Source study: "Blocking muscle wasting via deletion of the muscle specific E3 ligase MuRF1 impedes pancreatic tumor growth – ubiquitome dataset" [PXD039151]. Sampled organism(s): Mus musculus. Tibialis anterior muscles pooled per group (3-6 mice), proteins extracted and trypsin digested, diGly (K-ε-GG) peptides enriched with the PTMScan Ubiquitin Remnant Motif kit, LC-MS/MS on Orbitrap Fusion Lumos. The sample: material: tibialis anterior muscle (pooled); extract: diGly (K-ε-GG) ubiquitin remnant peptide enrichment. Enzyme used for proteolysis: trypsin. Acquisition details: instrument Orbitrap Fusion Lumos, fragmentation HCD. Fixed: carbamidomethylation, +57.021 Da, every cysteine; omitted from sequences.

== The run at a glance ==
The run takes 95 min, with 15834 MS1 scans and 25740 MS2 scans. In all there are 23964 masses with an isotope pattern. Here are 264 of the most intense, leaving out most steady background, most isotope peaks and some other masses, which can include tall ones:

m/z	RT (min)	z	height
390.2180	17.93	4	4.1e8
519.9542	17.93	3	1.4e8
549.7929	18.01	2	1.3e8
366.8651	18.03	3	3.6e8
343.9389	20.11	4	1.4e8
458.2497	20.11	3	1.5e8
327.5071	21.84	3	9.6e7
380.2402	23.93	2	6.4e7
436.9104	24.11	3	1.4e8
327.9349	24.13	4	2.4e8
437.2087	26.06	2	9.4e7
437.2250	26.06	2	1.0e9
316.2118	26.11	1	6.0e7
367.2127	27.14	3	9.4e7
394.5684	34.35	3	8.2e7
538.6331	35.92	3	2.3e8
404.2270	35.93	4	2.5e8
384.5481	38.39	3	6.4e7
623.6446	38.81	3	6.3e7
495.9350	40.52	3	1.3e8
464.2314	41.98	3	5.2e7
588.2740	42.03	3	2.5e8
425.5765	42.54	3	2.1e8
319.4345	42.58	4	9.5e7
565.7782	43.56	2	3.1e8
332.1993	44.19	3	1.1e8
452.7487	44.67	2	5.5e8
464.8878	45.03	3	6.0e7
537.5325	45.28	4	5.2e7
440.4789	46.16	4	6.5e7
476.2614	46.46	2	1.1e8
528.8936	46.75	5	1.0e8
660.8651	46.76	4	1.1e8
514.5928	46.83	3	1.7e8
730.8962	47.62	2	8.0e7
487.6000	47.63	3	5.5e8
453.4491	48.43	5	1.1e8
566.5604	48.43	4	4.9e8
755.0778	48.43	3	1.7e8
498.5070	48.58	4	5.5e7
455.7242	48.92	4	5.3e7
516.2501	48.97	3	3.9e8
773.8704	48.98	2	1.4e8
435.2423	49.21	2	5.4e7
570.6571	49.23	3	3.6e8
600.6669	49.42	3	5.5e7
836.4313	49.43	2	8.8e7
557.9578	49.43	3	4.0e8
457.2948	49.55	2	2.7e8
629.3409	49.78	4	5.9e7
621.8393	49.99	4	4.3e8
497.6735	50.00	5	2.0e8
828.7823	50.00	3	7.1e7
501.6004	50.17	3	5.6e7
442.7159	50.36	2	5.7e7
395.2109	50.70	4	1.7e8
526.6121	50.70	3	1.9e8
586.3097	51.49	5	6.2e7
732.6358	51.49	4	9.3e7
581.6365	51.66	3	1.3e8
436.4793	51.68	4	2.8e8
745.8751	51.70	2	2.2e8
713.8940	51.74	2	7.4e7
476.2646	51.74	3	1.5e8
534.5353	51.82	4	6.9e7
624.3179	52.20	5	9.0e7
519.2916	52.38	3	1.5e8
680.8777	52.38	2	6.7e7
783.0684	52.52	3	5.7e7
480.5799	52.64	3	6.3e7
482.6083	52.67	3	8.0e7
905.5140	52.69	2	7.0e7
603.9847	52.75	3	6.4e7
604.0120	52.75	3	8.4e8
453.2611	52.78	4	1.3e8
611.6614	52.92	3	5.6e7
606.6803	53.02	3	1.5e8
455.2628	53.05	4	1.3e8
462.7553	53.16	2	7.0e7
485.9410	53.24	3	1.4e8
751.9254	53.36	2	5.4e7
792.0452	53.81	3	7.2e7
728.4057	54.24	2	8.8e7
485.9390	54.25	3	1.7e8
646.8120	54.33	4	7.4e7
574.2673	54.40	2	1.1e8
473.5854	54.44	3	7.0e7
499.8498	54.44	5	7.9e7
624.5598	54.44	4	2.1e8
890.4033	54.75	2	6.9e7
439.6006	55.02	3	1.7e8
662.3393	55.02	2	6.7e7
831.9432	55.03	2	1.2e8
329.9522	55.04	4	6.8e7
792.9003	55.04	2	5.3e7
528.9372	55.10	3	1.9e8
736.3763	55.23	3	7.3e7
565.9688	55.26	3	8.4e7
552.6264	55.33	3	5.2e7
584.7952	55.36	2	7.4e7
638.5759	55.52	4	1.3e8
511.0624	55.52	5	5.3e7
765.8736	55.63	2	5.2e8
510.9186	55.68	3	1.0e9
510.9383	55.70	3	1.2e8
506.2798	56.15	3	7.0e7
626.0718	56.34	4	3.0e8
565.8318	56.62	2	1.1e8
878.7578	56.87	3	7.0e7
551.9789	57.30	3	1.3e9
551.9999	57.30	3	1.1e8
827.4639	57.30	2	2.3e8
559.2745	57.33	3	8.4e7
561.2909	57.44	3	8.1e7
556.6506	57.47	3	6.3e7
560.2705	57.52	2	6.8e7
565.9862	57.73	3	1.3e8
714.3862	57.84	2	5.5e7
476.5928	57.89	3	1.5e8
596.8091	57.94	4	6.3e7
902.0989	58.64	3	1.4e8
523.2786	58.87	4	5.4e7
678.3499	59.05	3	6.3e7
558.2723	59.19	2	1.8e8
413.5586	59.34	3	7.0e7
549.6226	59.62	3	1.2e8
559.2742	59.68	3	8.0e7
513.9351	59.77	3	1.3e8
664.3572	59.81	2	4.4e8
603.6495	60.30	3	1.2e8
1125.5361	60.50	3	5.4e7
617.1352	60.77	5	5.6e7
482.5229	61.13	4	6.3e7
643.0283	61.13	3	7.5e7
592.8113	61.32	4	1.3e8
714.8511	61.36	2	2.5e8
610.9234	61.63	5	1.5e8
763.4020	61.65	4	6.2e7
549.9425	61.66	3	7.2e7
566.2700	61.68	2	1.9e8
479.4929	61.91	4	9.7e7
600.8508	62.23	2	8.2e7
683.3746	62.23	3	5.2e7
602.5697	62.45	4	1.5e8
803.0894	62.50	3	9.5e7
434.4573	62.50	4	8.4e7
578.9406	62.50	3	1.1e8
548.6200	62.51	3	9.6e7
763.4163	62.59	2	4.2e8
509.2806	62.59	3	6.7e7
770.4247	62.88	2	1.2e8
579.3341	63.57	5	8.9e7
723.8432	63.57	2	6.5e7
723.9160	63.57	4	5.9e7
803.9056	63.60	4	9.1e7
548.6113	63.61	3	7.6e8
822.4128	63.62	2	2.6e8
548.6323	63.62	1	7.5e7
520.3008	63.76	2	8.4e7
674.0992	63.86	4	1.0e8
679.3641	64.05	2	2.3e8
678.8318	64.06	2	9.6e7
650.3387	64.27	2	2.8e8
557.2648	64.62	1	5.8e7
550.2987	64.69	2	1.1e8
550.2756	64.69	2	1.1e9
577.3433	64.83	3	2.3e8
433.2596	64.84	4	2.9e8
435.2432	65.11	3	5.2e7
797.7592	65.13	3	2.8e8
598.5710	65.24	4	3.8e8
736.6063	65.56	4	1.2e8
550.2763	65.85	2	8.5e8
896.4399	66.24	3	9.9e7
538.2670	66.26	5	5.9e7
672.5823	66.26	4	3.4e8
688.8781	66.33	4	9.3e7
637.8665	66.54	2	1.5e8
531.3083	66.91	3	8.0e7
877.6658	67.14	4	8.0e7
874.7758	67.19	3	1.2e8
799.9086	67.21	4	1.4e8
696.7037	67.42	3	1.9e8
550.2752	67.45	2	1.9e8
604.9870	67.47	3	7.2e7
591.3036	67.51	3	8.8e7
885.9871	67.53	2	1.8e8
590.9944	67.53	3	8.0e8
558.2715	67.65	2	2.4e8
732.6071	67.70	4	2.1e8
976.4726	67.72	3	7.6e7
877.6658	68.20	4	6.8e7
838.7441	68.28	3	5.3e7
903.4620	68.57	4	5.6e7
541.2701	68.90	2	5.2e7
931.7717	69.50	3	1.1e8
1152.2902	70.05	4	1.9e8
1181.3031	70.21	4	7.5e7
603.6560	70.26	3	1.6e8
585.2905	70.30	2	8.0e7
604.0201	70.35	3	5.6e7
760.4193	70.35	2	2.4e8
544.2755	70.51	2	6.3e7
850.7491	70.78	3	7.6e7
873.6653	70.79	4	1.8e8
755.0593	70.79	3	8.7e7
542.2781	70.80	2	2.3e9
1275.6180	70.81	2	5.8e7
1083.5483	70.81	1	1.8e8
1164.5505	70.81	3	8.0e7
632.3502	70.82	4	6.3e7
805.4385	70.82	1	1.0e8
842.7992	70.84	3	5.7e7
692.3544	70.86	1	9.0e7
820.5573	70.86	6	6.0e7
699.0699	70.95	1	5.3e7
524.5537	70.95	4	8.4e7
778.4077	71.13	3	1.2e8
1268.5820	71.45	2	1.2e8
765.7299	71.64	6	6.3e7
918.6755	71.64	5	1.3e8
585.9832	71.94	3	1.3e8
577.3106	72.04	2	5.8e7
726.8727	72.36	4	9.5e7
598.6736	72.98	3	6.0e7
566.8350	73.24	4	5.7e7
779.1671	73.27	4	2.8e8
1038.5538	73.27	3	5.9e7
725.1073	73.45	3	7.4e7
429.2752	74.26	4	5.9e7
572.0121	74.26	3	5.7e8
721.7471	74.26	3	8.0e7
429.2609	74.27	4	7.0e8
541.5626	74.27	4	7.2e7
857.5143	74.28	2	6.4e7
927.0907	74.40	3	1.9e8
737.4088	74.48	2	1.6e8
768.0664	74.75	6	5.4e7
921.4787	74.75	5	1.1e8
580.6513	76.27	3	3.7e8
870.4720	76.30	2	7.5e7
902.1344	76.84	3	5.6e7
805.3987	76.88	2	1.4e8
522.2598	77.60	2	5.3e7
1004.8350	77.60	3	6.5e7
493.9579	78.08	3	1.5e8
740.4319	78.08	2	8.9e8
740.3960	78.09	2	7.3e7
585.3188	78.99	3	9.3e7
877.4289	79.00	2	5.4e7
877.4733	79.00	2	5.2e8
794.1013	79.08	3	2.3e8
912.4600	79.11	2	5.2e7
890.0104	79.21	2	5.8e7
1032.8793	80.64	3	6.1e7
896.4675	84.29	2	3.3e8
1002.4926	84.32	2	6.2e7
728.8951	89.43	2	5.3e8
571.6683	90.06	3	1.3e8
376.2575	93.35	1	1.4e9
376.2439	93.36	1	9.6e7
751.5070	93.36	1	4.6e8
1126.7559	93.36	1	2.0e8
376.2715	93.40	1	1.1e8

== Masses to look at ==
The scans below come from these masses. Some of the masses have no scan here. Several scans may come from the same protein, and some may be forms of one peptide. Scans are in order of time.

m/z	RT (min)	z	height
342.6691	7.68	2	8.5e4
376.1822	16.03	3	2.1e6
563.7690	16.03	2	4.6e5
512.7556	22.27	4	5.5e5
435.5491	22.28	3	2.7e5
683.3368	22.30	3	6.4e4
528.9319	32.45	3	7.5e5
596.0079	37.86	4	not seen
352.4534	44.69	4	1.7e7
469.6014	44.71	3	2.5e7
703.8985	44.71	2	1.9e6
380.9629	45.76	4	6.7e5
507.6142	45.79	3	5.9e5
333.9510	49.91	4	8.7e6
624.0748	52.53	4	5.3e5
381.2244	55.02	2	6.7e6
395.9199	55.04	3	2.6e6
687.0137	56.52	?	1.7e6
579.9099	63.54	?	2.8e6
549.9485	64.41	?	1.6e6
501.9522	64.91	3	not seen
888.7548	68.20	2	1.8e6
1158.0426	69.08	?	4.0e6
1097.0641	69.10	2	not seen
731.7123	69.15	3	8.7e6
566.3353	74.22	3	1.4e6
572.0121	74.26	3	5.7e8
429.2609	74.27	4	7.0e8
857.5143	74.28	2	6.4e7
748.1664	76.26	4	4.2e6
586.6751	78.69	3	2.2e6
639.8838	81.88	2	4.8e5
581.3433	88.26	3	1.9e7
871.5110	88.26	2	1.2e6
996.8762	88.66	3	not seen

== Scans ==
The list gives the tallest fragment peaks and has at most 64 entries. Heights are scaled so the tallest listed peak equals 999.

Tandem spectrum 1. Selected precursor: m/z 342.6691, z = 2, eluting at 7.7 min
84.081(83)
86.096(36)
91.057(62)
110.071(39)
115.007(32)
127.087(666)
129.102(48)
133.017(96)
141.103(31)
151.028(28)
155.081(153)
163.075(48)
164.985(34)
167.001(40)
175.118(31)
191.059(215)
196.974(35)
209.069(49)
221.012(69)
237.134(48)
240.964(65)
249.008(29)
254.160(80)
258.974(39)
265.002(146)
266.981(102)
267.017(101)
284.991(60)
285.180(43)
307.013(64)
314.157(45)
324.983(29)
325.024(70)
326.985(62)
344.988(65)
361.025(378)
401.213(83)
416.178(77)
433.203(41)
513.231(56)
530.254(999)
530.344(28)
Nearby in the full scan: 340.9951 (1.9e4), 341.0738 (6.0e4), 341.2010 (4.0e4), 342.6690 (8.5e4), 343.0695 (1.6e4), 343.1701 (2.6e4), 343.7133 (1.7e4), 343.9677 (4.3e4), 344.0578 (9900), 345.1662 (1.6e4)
Explained peaks: -
Candidates, best first: unknown

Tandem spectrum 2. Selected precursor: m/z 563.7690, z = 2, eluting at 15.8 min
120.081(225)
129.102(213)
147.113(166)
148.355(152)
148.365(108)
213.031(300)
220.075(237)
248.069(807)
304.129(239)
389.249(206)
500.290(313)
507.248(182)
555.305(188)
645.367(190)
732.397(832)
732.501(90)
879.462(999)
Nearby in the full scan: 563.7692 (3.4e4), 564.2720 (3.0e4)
Explained peaks:
y1	147.113
y2	389.249
y4	645.367
y5	732.397
y6	879.462
b2	248.069
y1-H2O	129.102
a2	220.075
F immonium	120.081
Candidates, best first:
#1 SCFSQQK(+114.04)K, probability 0.99
Protein: Dystrobrevin alpha (Dtna, Q9D2N4)

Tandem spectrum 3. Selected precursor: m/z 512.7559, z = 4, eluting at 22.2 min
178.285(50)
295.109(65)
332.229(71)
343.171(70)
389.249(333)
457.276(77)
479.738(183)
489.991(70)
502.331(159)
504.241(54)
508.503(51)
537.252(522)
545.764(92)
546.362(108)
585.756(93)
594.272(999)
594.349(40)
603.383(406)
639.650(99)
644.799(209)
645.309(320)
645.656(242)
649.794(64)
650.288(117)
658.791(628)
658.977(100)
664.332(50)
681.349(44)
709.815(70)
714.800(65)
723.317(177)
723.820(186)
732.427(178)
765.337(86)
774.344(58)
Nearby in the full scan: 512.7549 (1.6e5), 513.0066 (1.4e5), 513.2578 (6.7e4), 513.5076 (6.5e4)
Explained peaks:
y2	389.249
y3	502.331
y4	603.383
y5	732.427
y8++	545.764
b3	343.171
b9++	479.738
b10++	537.252
b11++	594.272
b12++	658.791
b13++	723.317
b11-NH3++	585.756
b12-H2O++	649.794
b12-NH3++	650.288
b13-NH3++	714.800
b14-NH3++	765.337
prec-NH3++++	508.503
internal-TIK(+114.04)	457.276
b13++ 13C	723.820
Candidates, best first:
#1 RGETSGRVDDNEETIK(+114.04)K, probability 0.95
Protein: Adenylate kinase isoenzyme 1 (Ak1, Q9R0Y5)

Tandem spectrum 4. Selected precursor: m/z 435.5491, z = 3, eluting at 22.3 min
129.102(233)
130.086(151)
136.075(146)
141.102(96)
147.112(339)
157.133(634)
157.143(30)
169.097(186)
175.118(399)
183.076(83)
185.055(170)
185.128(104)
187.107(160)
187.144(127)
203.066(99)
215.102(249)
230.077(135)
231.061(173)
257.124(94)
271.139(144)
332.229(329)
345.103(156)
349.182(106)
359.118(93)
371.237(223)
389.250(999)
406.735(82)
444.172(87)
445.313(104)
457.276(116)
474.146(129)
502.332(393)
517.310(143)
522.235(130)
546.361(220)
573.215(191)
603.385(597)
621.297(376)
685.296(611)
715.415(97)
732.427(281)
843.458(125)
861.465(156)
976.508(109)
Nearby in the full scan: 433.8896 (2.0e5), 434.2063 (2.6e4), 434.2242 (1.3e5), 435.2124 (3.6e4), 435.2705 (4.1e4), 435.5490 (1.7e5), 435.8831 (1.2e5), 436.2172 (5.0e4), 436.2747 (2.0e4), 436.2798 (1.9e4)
Against scan 3, the neutral mass is about 743.37 Da lighter. Recurring here: scan 3's y2, y3, y4 and y5.
Explained peaks:
y1	147.112
y2	389.250
y3	502.332
y4	603.385
y5	732.427
y6	861.465
b2	215.102
b4	444.172
b5	573.215
y1-H2O	129.102
y1-NH3	130.086
y2-H2O	371.237
y6-H2O	843.458
a2	187.107
internal-DDN	345.103
internal-DNE	359.118
internal-TIK(+114.04)	457.276
internal-DDNE	474.146
Candidates, best first:
#1 VDDNEETIK(+114.04)K, probability 0.99
Protein: Adenylate kinase isoenzyme 1 (Ak1, Q9R0Y5)

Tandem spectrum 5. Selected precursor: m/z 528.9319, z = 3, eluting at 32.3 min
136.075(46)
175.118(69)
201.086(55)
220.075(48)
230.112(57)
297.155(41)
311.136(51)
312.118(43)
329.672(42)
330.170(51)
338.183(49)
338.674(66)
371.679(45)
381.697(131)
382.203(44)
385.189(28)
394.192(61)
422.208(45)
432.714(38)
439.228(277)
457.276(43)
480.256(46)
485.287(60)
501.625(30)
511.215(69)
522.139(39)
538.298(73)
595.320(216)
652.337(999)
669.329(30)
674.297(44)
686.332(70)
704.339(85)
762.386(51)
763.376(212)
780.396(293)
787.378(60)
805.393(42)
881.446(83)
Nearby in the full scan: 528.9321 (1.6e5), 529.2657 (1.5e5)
Explained peaks:
y1	175.118
y2	338.183
y3	439.228
y4	538.298
y5	595.320
y6	652.337
y7	780.396
y8	881.446
b5	704.339
b6	805.393
y3-NH3	422.208
y7-H2O	762.386
y7-NH3	763.376
y7-H2O++	381.697
y8-NH3++	432.714
b5-H2O	686.332
b6-H2O	787.378
b6-H2O++	394.192
a2	220.075
internal-TQ	230.112
internal-K(+114.04)TL	457.276
Y immonium	136.075
Candidates, best first:
#1 CSK(+114.04)TLTQGGVTYR, probability 0.99
Protein: Four and a half LIM domains protein 3 (Fhl3, Q9R059)

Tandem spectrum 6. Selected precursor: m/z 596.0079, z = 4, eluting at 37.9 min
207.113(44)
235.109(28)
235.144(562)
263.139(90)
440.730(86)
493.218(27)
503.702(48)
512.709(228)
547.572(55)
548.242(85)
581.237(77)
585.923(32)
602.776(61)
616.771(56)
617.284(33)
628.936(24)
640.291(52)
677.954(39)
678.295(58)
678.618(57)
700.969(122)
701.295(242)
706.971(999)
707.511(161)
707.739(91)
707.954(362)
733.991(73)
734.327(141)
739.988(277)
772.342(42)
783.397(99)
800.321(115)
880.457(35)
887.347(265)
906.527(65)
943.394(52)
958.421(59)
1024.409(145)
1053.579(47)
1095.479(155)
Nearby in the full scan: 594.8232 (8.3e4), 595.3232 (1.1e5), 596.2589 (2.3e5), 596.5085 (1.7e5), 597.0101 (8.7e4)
Explained peaks:
y4	493.218
y5	640.291
y6	800.321
y7	887.347
y8	1024.409
y8++	512.709
y9++	581.237
y12+++	547.572
y13+++	585.923
y14+++	628.936
y15+++	677.954
y16+++	706.971
y17+++	739.988
b2	263.139
y8-H2O++	503.702
a2	235.144
internal-SF-CO	207.113
internal-SF	235.109
y15+++ 13C	678.295
Candidates, best first:
#1 YVSFEDRHWHHSCFSCAR, probability 0.99
Protein: Four and a half LIM domains protein 3 (Fhl3, Q9R059)

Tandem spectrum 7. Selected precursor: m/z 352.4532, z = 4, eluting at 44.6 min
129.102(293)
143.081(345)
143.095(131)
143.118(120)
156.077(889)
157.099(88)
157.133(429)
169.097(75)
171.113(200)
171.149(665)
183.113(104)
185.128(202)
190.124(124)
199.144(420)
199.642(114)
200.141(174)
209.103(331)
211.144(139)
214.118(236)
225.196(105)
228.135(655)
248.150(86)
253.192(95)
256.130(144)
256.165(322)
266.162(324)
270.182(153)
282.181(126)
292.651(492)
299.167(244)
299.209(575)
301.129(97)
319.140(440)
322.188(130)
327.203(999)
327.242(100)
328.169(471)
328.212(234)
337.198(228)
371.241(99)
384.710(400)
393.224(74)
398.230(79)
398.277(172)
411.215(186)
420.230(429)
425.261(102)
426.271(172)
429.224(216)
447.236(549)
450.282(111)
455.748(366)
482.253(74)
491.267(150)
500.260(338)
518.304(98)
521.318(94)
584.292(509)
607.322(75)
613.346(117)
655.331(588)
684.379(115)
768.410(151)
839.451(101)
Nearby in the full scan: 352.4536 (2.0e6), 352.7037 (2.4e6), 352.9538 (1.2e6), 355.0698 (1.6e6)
Explained peaks:
y1	156.077
y2	319.140
y3	447.236
y4	584.292
y4++	292.651
y5	655.331
y5++	328.169
y6	768.410
y6++	384.710
y7	839.451
y7++	420.230
y8++	455.748
y9++	491.267
b2	199.144
b3	270.182
b4	327.203
b5	426.271
y2-H2O	301.129
y3-H2O	429.224
a2	171.149
a4	299.209
a5	398.277
internal-GV-CO	129.102
internal-AA	143.081
internal-VA-CO	143.118
internal-GV	157.099
internal-AL-CO	157.133
internal-VA	171.113
internal-AL	185.128
internal-AH	209.103
internal-AAA	214.118
internal-VAG	228.135
internal-AAL	256.165
internal-HK	266.162
internal-LAH	322.188
internal-AHK	337.198
internal-ALAH	393.224
internal-LAHK	450.282
internal-AHKY	500.260
Candidates, best first:
#1 VVAGVAAALAHKYH, probability 0.99
Protein: a variant or close relative of Hemoglobin subunit beta-1 (Hbb-b1, P02088)

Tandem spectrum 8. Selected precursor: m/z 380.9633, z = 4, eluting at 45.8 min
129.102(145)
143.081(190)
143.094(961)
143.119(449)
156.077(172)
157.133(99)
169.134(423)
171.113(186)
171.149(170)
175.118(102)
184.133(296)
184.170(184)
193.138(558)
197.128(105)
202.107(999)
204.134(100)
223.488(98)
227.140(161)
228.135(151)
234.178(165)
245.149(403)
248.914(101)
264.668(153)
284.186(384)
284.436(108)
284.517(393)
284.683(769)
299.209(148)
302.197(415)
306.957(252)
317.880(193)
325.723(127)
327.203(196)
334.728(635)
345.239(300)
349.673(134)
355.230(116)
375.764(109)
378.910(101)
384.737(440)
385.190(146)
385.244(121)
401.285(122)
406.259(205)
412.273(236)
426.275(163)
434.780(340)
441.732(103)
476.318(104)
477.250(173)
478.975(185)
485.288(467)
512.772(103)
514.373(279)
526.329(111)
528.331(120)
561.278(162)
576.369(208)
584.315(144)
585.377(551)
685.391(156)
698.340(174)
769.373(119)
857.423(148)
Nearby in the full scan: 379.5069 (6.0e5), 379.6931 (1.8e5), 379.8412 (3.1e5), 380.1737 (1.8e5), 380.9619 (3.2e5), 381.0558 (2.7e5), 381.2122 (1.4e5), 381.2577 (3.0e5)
Against scan 7, this peptide measures about 114.04 Da heavier. Recurring here: scan 7's b4, b5 and y1. Moved by the same mass, divided by the ion's charge: that scan's y3 to 561.278, y4 to 698.340, y4++ to 349.673, y5 to 769.373, y5++ to 385.190.
Explained peaks:
y1	156.077
y3	561.278
y4	698.340
y4++	349.673
y5	769.373
y5++	385.190
y6++	441.732
y7++	477.250
y8++	512.772
b4	327.203
b5	426.275
a2	171.149
a4	299.209
Candidates, best first:
#1 VVAGVAAALAHK(+114.04)YH, probability 0.90
Protein: a variant or close relative of Hemoglobin subunit beta-1 (Hbb-b1, P02088)

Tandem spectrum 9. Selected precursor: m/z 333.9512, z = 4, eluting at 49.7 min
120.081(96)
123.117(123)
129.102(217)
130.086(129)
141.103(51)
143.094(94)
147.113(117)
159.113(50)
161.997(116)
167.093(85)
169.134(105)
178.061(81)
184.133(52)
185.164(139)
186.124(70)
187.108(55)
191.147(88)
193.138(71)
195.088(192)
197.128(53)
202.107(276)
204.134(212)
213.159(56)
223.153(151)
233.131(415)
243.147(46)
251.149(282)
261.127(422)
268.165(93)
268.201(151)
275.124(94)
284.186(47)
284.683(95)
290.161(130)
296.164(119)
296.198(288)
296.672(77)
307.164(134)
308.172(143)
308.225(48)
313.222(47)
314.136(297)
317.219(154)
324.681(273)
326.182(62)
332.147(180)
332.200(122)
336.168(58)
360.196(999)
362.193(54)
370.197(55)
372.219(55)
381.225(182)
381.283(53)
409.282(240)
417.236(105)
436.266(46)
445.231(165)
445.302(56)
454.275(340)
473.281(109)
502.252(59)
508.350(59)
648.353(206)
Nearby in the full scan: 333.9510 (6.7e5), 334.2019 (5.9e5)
Explained peaks:
y1	147.113
y2	204.134
y3	317.219
y3++	159.113
y4	454.275
y6	648.353
y6++	324.681
y7++	381.225
b2	261.127
b3	360.196
b4	473.281
y1-H2O	129.102
y1-NH3	130.086
y2-H2O	186.124
y2-NH3	187.108
y4-H2O	436.266
b2-CH4SO	197.128
b3-CH4SO	296.198
b4-CH4SO	409.282
b5-CH4SO	508.350
a2	233.131
a3	332.200
internal-GH-CO	167.093
internal-IV-CO	185.164
internal-GH	195.088
internal-IV	213.159
internal-HL-CO	223.153
internal-HL	251.149
internal-HH	275.124
internal-LGH	308.172
internal-GHH	332.147
internal-LGHH	445.231
Candidates, best first:
#1 M(+15.99)IVIVLGHHLGK, probability 0.99
Protein: Hemoglobin subunit beta-1 (Hbb-b1, P02088) (or a close relative)

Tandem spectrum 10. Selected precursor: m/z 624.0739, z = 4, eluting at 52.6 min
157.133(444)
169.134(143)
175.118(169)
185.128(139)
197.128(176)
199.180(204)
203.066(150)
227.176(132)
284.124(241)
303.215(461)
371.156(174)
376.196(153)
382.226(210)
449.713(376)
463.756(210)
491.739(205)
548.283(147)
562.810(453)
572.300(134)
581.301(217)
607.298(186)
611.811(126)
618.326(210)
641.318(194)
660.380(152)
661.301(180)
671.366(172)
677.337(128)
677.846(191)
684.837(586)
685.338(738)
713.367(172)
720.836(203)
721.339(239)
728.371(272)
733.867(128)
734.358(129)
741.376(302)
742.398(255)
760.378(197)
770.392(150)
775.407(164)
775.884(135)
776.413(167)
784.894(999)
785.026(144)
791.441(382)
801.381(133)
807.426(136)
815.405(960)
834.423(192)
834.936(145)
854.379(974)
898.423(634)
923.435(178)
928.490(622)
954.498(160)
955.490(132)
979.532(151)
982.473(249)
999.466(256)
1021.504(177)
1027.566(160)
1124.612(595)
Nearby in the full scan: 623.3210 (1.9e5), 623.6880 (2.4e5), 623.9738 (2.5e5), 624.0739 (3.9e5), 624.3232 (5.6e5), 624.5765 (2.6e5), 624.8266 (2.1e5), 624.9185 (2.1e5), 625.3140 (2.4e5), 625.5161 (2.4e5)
Explained peaks:
y1	175.118
y2	303.215
y4	581.301
y5	728.371
y6	815.405
y7	928.490
y8	1027.566
y9	1124.612
y9++	562.810
y11++	677.846
y12++	713.367
y13++	770.392
b6	791.441
b7	954.498
b11++	685.338
b12++	733.867
y10-H2O++	618.326
b10-H2O++	611.811
Candidates, best first:
#1 KRLETYYNATEPVISFYDKR, probability 0.99
Protein: Adenylate kinase isoenzyme 1 (Ak1, Q9R0Y5)
Another precursor seems to contribute: ALSDHHVYLEGTLLKPNMVTPGHACTQK, charge 5, m/z 624.32; its peaks: b2 185.128, b6 661.301, b7 760.378, y8 898.423, b8 923.435, y9 999.466

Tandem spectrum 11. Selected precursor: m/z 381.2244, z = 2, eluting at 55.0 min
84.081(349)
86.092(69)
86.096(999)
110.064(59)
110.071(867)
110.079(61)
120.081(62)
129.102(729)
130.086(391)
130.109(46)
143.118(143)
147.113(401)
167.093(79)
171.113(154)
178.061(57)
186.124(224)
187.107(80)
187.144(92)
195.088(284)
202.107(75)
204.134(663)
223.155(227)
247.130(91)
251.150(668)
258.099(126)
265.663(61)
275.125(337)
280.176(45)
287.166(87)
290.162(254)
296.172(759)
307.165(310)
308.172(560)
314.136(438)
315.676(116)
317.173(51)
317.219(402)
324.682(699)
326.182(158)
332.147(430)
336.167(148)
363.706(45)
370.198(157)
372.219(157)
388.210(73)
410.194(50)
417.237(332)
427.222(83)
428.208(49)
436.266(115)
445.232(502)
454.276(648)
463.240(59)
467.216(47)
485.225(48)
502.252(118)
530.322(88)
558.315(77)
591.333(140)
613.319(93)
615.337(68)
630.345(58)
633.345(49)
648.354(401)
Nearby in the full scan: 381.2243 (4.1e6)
Compared with scan 9, this peptide measures about 571.34 Da lighter. The peaks in common include that scan's y1, y2, y3, y4, y6 and y6++.
Explained peaks:
y1	147.113
y2	204.134
y3	317.219
y4	454.276
y5	591.333
y5++	296.172
y6	648.354
y6++	324.682
b2	171.113
b3	308.172
b4	445.232
b5	558.315
b6	615.337
y1-H2O	129.102
y1-NH3	130.086
y2-H2O	186.124
y2-NH3	187.107
y4-H2O	436.266
b3-H2O	290.162
b4-H2O	427.222
a2	143.118
a3	280.176
a4	417.237
a5	530.322
prec-H2O++	372.219
internal-GH-CO	167.093
internal-GH	195.088
internal-HL-CO	223.155
internal-HH-CO	247.130
internal-HL	251.150
internal-HH	275.125
internal-GHH	332.147
internal-HHL	388.210
K-NH3 immonium	84.081
L/I immonium	86.096
H immonium	110.071
Candidates, best first:
#1 LGHHLGK, probability 0.99
Protein: Hemoglobin subunit beta-1 (Hbb-b1, P02088) (or a close relative)

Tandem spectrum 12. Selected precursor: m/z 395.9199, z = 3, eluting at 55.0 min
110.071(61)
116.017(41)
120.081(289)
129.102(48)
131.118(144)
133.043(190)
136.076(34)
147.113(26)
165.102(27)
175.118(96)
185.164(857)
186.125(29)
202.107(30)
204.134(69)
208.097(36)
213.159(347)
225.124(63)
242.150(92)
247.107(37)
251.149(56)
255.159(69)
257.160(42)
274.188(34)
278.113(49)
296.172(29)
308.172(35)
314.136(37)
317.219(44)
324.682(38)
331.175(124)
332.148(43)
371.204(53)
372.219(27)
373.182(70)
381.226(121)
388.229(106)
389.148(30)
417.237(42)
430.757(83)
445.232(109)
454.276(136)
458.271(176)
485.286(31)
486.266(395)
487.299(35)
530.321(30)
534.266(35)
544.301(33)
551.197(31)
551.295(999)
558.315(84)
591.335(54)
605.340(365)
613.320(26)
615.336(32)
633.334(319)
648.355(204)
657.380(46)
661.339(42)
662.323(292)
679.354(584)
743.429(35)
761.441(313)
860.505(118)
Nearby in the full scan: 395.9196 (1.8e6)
Compared with scan 11, this peptide measures about 424.30 Da heavier. The two peak together, so the shorter may have broken off the longer in the ion source. Recurring here: scan 11's y1, y2, y3, y4, y5, y5++, y6 and y6++.
Explained peaks:
y1	147.113
y2	204.134
y3	317.219
y4	454.276
y5	591.335
y5++	296.172
y6	648.355
y6++	324.682
y7	761.441
y7++	381.226
y8	860.505
y8++	430.757
y9++	487.299
b2	213.159
y1-H2O	129.102
y2-H2O	186.125
a2	185.164
internal-LGH	308.172
internal-GHH	332.148
internal-LGHH	445.232
H immonium	110.071
Candidates, best first:
#1 IVIVLGHHLGK, probability 0.99
Protein: Hemoglobin subunit beta-1 (Hbb-b1, P02088) (or a close relative)

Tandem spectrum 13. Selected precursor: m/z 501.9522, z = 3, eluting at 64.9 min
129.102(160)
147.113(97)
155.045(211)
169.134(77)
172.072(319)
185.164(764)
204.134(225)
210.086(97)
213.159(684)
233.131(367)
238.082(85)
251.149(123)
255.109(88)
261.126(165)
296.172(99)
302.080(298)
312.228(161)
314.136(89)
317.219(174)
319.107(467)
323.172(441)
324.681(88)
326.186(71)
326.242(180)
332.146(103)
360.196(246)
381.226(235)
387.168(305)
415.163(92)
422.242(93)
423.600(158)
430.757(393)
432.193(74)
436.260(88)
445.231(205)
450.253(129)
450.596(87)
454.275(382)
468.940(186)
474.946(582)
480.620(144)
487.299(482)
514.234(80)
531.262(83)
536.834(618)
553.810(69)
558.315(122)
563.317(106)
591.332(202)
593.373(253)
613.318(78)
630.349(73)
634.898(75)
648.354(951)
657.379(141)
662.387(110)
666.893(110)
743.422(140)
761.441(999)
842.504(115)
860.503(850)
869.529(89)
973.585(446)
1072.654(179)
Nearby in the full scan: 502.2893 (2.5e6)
Relative to scan 9, this peptide measures about 171.06 Da heavier. Recurring here: scan 9's y1, y2, y3, y4, y6, y6++ and y7++. Moved by the same mass: scan 9's b2 to 432.193 (b4 here), b3 to 531.262 (b5 here).
Explained peaks:
y1	147.113
y2	204.134
y3	317.219
y4	454.275
y5	591.332
y5++	296.172
y6	648.354
y6++	324.681
y7	761.441
y7++	381.226
y8	860.503
y8++	430.757
y9	973.585
y9++	487.299
y10	1072.654
y10++	536.834
y11++	593.373
y12++	666.893
b2	172.072
b3	319.107
b4	432.193
b5	531.262
b7	743.422
y1-H2O	129.102
y8-NH3++	422.242
y12-CH4SO++	634.898
b2-NH3	155.045
b3-CH4SO	255.109
b3-NH3	302.080
b4-NH3	415.163
b5-NH3	514.234
prec-CH4SO+++	480.620
internal-IV-CO	185.164
internal-IV	213.159
internal-M(+15.99)I-CO	233.131
internal-HL	251.149
internal-M(+15.99)I	261.126
internal-VIV	312.228
internal-IVI	326.242
internal-GHH	332.146
internal-M(+15.99)IV	360.196
internal-LGHH	445.231
Candidates, best first:
#1 GNM(+15.99)IVIVLGHHLGK, probability 0.99
Protein: Hemoglobin subunit beta-1 (Hbb-b1, P02088) (or a close relative)

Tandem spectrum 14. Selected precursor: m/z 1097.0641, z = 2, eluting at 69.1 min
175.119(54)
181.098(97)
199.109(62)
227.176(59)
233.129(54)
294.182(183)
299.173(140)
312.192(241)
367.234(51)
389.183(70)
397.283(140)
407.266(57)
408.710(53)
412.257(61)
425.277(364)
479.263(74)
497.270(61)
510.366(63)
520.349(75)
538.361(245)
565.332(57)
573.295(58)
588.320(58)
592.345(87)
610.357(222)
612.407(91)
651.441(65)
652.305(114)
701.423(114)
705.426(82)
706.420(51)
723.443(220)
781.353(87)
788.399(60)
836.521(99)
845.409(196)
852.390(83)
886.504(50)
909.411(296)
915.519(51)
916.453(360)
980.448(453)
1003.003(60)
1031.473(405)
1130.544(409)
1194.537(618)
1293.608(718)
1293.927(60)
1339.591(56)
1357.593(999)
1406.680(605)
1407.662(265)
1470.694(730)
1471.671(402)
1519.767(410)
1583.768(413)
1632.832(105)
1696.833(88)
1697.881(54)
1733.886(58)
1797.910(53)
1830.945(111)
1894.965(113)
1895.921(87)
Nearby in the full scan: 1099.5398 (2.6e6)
Explained peaks:
y1	175.119
y5	652.305
y6	781.353
y7	852.390
y8	909.411
y9	980.448
y11	1194.537
y12	1357.593
y13	1470.694
y14	1583.768
y15	1696.833
y16	1797.910
y17	1894.965
b3	299.173
b5	497.270
b6	610.357
b7	723.443
b8	836.521
y8-CH4SO	845.409
y9-CH4SO	916.453
y10-CH4SO	1031.473
y11-CH4SO	1130.544
y12-CH4SO	1293.608
y12-H2O	1339.591
y14-CH4SO	1519.767
y18-H2O++	1003.003
b5-H2O	479.263
b6-H2O	592.345
b7-H2O	705.426
b7-NH3	706.420
internal-PT-H2O	181.098
internal-PT	199.109
internal-LL	227.176
internal-PTL-H2O	294.182
internal-PTL	312.192
internal-PTLL	425.277
internal-PTLLL	538.361
internal-PTLLLY	701.423
Candidates, best first:
#1 IGQPTLLLYVDAGAETM(+15.99)TQR, probability 0.99
Protein: Adenylate kinase isoenzyme 1 (Ak1, Q9R0Y5)

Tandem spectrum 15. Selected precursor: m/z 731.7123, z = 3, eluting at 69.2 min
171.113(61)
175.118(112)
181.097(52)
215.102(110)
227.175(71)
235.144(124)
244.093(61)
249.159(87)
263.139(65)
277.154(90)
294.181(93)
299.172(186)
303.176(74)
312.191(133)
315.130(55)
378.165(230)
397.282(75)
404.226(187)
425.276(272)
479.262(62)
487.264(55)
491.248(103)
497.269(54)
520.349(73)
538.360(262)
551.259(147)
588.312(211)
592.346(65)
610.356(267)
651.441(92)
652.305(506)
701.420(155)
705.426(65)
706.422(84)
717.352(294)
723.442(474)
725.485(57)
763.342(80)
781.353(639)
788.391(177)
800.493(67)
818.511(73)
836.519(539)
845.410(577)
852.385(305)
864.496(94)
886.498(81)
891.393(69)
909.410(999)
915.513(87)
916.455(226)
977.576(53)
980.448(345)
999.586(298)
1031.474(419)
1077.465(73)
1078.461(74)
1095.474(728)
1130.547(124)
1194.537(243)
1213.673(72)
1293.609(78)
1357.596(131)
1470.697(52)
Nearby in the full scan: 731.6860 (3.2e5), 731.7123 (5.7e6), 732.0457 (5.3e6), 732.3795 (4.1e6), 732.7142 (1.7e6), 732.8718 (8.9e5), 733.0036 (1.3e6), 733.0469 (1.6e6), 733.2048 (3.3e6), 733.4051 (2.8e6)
The same neutral mass as scan 14, in a different charge state and at about the same time. Recurring here: scan 14's y5, y6, y7, y8, y9, y11, y12 and y13.
Explained peaks:
y1	175.118
y2	303.176
y3	404.226
y4	551.259
y5	652.305
y6	781.353
y7	852.385
y8	909.410
y9	980.448
y10	1095.474
y11	1194.537
y12	1357.596
y13	1470.697
b2	171.113
b3	299.172
b5	497.269
b6	610.356
b7	723.442
b8	836.519
b9	999.586
b11	1213.673
y4-CH4SO	487.264
y5-CH4SO	588.312
y6-CH4SO	717.352
y6-H2O	763.342
y7-CH4SO	788.391
y8-CH4SO	845.410
y8-H2O	891.393
y10-CH4SO	1031.474
y10-H2O	1077.465
y10-NH3	1078.461
y11-CH4SO	1130.547
y12-CH4SO	1293.609
b5-H2O	479.262
b6-H2O	592.346
b7-H2O	705.426
b7-NH3	706.422
b8-H2O	818.511
internal-VD	215.102
internal-LL	227.175
internal-YV-CO	235.144
internal-DAG	244.093
internal-LY-CO	249.159
internal-YV	263.139
internal-LY	277.154
internal-PTL-H2O	294.181
internal-PTL	312.191
internal-DAGA	315.130
internal-YVD	378.165
internal-PTLL	425.276
internal-LYVD	491.248
internal-PTLLL	538.360
internal-PTLLLY	701.420
Candidates, best first:
#1 IGQPTLLLYVDAGAETM(+15.99)TQR, probability 0.99
Protein: Adenylate kinase isoenzyme 1 (Ak1, Q9R0Y5)

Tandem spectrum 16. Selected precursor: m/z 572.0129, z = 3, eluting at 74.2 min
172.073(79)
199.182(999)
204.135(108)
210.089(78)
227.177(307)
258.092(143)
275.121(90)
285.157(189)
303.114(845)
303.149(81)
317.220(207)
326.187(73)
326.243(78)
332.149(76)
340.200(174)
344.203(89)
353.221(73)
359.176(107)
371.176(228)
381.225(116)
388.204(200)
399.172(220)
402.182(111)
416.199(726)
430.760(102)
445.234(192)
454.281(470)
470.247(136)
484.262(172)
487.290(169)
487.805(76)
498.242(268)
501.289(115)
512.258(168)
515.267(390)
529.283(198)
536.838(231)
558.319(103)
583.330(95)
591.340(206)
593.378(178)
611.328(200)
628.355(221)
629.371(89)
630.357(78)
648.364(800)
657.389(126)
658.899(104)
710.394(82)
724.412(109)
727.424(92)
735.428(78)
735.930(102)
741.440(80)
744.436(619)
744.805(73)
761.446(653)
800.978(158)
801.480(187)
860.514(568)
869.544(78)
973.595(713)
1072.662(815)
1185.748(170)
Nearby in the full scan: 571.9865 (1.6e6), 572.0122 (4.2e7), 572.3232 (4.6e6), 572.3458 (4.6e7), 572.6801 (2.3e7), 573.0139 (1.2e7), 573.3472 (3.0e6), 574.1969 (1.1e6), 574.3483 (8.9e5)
Relative to scan 12, this peptide measures about 528.28 Da heavier. Recurring here: that scan's y3, y4, y5, y6, y7, y7++, y8 and y8++. Shifted by that mass: scan 12's b2 to 741.440 (b7 here).
Explained peaks:
y2	204.135
y3	317.220
y4	454.281
y5	591.340
y6	648.364
y7	761.446
y7++	381.225
y8	860.514
y8++	430.760
y9	973.595
y10	1072.662
y10++	536.838
y11	1185.748
y11++	593.378
y12++	658.899
y14++	744.436
y15++	800.978
b2	227.177
b5	529.283
b7	741.440
y14-NH3++	735.930
b5-NH3	512.258
b7-NH3	724.412
a2	199.182
a5	501.289
internal-GN	172.073
internal-LGN	285.157
internal-GNM	303.114
internal-IVI	326.243
internal-GHH	332.149
internal-MIV	344.203
internal-NMI	359.176
internal-LGNM	416.199
internal-LGHH	445.234
y15++ 13C	801.480
Candidates, best first:
#1 LLGNMIVIVLGHHLGK, probability 0.99
Protein: Hemoglobin subunit beta-1 (Hbb-b1, P02088) (or a close relative)

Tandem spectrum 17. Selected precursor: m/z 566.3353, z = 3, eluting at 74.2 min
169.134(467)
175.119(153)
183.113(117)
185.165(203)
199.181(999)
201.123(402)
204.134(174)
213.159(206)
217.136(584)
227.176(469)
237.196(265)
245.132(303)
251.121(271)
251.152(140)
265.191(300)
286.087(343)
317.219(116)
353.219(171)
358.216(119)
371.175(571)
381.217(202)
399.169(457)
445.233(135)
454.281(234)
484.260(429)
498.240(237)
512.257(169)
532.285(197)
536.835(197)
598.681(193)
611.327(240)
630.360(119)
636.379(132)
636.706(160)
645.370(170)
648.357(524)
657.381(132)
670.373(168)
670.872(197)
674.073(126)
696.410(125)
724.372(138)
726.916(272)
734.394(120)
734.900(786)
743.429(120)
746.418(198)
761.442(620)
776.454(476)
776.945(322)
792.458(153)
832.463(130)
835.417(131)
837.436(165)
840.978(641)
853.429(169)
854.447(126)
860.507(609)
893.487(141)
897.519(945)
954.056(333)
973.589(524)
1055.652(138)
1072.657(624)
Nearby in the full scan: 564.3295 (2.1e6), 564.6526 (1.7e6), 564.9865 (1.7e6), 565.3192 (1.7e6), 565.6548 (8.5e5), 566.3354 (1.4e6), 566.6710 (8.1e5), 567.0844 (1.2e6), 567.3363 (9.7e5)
Relative to scan 16, the neutral mass is about 17.03 Da lighter. Shared peaks include scan 16's y3, y4, y6, y7, y8, y9, y10 and y10++. Moved by the same mass, divided by the ion's charge: that scan's b5 to 512.257, y15++ to 792.458.
Explained peaks:
y2	204.134
y3	317.219
y4	454.281
y6	648.357
y7	761.442
y8	860.507
y9	973.589
y10	1072.657
y10++	536.835
y15++	792.458
b2	227.176
b4	381.217
b5	512.257
y10-NH3	1055.652
a2	199.181
a4	353.219
a5	484.260
internal-GN(-17.03)M	286.087
internal-LGN(-17.03)M	399.169
internal-LGHH	445.233
Candidates, best first:
#1 LLGN(-17.03)MIVIVLGHHLGK, probability 0.70
Protein: Hemoglobin subunit beta-1 (Hbb-b1, P02088) (or a close relative), if the peptide is right

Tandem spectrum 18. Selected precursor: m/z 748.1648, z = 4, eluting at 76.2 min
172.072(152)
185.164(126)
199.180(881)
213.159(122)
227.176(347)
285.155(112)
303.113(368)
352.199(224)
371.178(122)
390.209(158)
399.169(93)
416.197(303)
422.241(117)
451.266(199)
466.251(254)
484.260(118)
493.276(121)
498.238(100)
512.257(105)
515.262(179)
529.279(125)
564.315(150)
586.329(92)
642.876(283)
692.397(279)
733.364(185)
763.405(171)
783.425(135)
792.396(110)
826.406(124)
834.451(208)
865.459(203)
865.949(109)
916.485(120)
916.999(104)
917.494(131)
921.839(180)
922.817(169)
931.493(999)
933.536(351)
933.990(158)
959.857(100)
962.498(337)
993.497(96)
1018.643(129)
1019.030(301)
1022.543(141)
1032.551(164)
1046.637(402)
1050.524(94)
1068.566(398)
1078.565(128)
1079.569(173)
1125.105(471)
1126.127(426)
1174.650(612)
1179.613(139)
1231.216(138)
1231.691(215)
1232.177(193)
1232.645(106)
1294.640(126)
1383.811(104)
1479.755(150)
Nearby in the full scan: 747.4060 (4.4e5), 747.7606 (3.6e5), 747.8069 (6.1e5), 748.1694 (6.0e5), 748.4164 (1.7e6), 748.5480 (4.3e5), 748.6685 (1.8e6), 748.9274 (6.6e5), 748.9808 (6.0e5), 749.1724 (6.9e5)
Compared with scan 16, this peptide measures about 1275.61 Da heavier. Shared peaks include scan 16's b2 and b5. Moved by the same mass, divided by the ion's charge: that scan's y2 to 1479.755 (y14 here), y7++ to 1019.030 (y19++ here), y8++ to 1068.566 (y20++ here), y10++ to 1174.650 (y22++ here).
Explained peaks:
y3	422.241
y4	493.276
y5	564.315
y7	763.405
y8	834.451
y9	931.493
y9++	466.251
y10	1032.551
y11	1179.613
y12	1294.640
y14	1479.755
y16++	865.459
y17++	933.990
y18++	962.498
y19++	1019.030
y20++	1068.566
y21++	1125.105
y22++	1174.650
y22+++	783.425
y26+++	921.839
b2	227.176
b5	529.279
b5-NH3	512.257
a2	199.180
internal-GN	172.072
internal-IV-CO	185.164
internal-IV	213.159
internal-LGN	285.155
internal-GNM	303.113
internal-LGNM	416.197
Candidates, best first:
#1 LLGNMIVIVLGHHLGKDFTPAAQAAFQK, probability 0.99
Protein: Hemoglobin subunit beta-1 (Hbb-b1, P02088) (or a close relative)

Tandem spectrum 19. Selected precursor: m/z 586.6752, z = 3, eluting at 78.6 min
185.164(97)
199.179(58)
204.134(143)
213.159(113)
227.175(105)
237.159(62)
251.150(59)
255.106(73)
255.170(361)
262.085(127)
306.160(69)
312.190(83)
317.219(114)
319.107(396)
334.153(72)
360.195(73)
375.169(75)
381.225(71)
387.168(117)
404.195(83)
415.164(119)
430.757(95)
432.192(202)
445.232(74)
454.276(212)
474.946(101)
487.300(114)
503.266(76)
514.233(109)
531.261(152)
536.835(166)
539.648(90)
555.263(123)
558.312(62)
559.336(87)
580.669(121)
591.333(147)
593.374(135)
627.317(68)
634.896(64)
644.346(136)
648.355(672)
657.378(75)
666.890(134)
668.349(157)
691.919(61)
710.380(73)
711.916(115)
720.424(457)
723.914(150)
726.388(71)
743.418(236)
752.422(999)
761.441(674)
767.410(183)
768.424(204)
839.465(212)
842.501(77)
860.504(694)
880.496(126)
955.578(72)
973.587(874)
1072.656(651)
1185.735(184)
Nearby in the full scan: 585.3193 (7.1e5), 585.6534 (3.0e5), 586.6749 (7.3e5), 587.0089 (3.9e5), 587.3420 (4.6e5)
Explained peaks: -
Candidates, best first: unassigned

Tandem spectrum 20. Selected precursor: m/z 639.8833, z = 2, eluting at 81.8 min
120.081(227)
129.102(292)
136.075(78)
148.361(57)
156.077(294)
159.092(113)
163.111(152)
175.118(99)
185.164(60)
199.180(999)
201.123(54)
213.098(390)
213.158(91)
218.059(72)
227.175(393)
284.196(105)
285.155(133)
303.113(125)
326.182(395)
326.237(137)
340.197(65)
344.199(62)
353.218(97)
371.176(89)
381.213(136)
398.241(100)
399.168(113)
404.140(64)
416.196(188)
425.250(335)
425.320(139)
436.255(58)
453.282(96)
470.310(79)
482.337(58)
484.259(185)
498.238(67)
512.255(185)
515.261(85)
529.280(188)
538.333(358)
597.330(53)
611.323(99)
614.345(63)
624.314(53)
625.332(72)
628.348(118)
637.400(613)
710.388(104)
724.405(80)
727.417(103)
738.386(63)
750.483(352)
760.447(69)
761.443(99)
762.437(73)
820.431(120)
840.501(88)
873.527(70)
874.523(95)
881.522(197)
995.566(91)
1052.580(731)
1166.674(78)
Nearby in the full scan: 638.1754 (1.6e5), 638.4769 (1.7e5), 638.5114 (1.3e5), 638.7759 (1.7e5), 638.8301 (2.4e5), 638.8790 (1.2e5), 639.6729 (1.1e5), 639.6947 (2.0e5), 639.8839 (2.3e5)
Relative to scan 16, this peptide measures about 435.26 Da lighter. The peaks in common include scan 16's b2 and b5. Shifted by that mass: scan 16's y5 to 156.077 (y1 here), y6 to 213.098 (y2 here), y7 to 326.182 (y3 here), y8 to 425.250 (y4 here), y9 to 538.333 (y5 here).
Explained peaks:
y1	156.077
y2	213.098
y3	326.182
y4	425.250
y5	538.333
y6	637.400
y7	750.483
y8	881.522
y9	995.566
y10	1052.580
b2	227.175
b3	284.196
b4	398.241
b5	529.280
b4-NH3	381.213
b5-NH3	512.255
b6-NH3	625.332
b7-NH3	724.405
a2	199.180
internal-IV-CO	185.164
internal-IV	213.158
internal-LGN	285.155
internal-GNM	303.113
internal-MIV	344.199
internal-LGNM	416.196
Candidates, best first:
#1 LLGNMIVIVLGH, probability 0.99
Protein: Hemoglobin subunit beta-1 (Hbb-b1, P02088) (or a close relative)

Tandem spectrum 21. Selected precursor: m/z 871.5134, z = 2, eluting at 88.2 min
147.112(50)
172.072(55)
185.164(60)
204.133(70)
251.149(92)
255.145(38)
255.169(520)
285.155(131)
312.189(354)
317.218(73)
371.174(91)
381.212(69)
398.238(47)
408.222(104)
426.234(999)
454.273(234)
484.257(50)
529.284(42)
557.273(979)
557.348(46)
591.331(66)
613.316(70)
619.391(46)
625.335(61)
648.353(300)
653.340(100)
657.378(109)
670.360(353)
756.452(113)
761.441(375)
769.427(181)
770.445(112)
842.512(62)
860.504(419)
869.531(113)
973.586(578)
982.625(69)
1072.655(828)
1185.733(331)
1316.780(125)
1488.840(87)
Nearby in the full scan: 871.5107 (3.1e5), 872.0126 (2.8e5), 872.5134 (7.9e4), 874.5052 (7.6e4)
Against scan 16, this peptide measures about 28.00 Da heavier. Recurring here: scan 16's y4, y5, y6, y7, y8, y9, y10 and y11. Moved by the same mass: scan 16's b2 to 255.169, b5 to 557.273, b7 to 769.427.
Explained peaks:
y1	147.112
y2	204.133
y3	317.218
y4	454.273
y5	591.331
y6	648.353
y7	761.441
y8	860.504
y9	973.586
y10	1072.655
y11	1185.733
y12	1316.780
b2	255.169
b3	312.189
b4	426.234
b5	557.273
b6	670.360
b7	769.427
b4-H2O	408.222
b6-NH3	653.340
a4	398.238
internal-GN	172.072
internal-HL	251.149
internal-LGN	285.155
Candidates, best first:
#1 (+27.99)-LLGNMIVIVLGHHLGK, probability 0.90
Protein: Hemoglobin subunit beta-1 (Hbb-b1, P02088) (or a close relative)

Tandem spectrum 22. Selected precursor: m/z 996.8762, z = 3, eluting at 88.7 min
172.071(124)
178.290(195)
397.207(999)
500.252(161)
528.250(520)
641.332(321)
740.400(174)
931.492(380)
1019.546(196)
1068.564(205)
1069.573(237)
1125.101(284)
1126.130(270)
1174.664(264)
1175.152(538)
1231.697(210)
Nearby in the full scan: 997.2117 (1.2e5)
Explained peaks:
y9	931.492
y20++	1068.564
y21++	1125.101
y22++	1174.664
b5	528.250
b6	641.332
b7	740.400
b20-NH3++	1069.573
a5	500.252
Candidates, best first:
#1 LLGN(-17.03)M(+15.99)IVIVLGHHLGKDFTPAAQAAFQK, probability 0.35
Protein: Hemoglobin subunit beta-1 (Hbb-b1, P02088) (or a close relative), if the peptide is right

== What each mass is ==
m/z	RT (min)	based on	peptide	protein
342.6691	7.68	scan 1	unknown	-
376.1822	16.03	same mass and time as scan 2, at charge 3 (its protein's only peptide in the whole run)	SCFSQQK(+114.04)K	Dtna (rests on one peptide)
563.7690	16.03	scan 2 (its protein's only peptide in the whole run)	SCFSQQK(+114.04)K	Dtna (rests on one peptide)
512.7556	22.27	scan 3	RGETSGRVDDNEETIK(+114.04)K	Ak1
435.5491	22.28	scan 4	VDDNEETIK(+114.04)K	Ak1
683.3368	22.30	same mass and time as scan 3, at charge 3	RGETSGRVDDNEETIK(+114.04)K	Ak1
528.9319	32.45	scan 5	CSK(+114.04)TLTQGGVTYR	Fhl3
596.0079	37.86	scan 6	YVSFEDRHWHHSCFSCAR	Fhl3
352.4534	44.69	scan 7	VVAGVAAALAHKYH	a variant or close relative of Hbb-b1
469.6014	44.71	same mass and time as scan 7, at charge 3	VVAGVAAALAHKYH	a variant or close relative of Hbb-b1
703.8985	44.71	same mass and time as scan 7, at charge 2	VVAGVAAALAHKYH	a variant or close relative of Hbb-b1
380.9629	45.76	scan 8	VVAGVAAALAHK(+114.04)YH	a variant or close relative of Hbb-b1
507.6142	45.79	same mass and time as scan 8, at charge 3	VVAGVAAALAHK(+114.04)YH	a variant or close relative of Hbb-b1
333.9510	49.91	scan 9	M(+15.99)IVIVLGHHLGK	Hbb-b1 (or a close relative)
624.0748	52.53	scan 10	KRLETYYNATEPVISFYDKR	Ak1
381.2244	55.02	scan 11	LGHHLGK	Hbb-b1 (or a close relative)
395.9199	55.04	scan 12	IVIVLGHHLGK	Hbb-b1 (or a close relative)
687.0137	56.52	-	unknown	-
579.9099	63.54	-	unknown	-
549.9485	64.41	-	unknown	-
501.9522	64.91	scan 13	GNM(+15.99)IVIVLGHHLGK	Hbb-b1 (or a close relative)
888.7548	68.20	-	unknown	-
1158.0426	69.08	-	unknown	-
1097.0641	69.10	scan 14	IGQPTLLLYVDAGAETM(+15.99)TQR	Ak1
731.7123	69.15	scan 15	IGQPTLLLYVDAGAETM(+15.99)TQR	Ak1
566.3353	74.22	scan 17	LLGN(-17.03)MIVIVLGHHLGK (uncertain)	Hbb-b1 (or a close relative), if the peptide is right
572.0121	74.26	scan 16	LLGNMIVIVLGHHLGK	Hbb-b1 (or a close relative)
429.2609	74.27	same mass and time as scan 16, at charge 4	LLGNMIVIVLGHHLGK	Hbb-b1 (or a close relative)
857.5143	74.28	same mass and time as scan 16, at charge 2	LLGNMIVIVLGHHLGK	Hbb-b1 (or a close relative)
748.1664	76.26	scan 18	LLGNMIVIVLGHHLGKDFTPAAQAAFQK	Hbb-b1 (or a close relative)
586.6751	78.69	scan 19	unknown	-
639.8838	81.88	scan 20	LLGNMIVIVLGH	Hbb-b1 (or a close relative)
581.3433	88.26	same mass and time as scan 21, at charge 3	(+27.99)-LLGNMIVIVLGHHLGK	Hbb-b1 (or a close relative)
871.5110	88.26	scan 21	(+27.99)-LLGNMIVIVLGHHLGK	Hbb-b1 (or a close relative)
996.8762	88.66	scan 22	LLGN(-17.03)M(+15.99)IVIVLGHHLGKDFTPAAQAAFQK (only a guess)	Hbb-b1 (or a close relative), if the peptide is right

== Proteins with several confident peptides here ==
- Scans 3, 4, 10, 14 and 15: 4 peptides of Adenylate kinase isoenzyme 1 (Ak1, Q9R0Y5). These scans cover residues 109-128 and 132-167 of its 194 residues.
- Scans 5 and 6: 2 peptides of Four and a half LIM domains protein 3 (Fhl3, Q9R059). These scans cover residues 165-177 and 245-262 of its 289 residues.
- Scans 7, 8, 9, 11, 12, 13, 16, 18, 20 and 21: 8 peptides of Hemoglobin subunit beta-1 (Hbb-b1, P02088) or of its close relatives. Scans 17 and 22 may belong here too.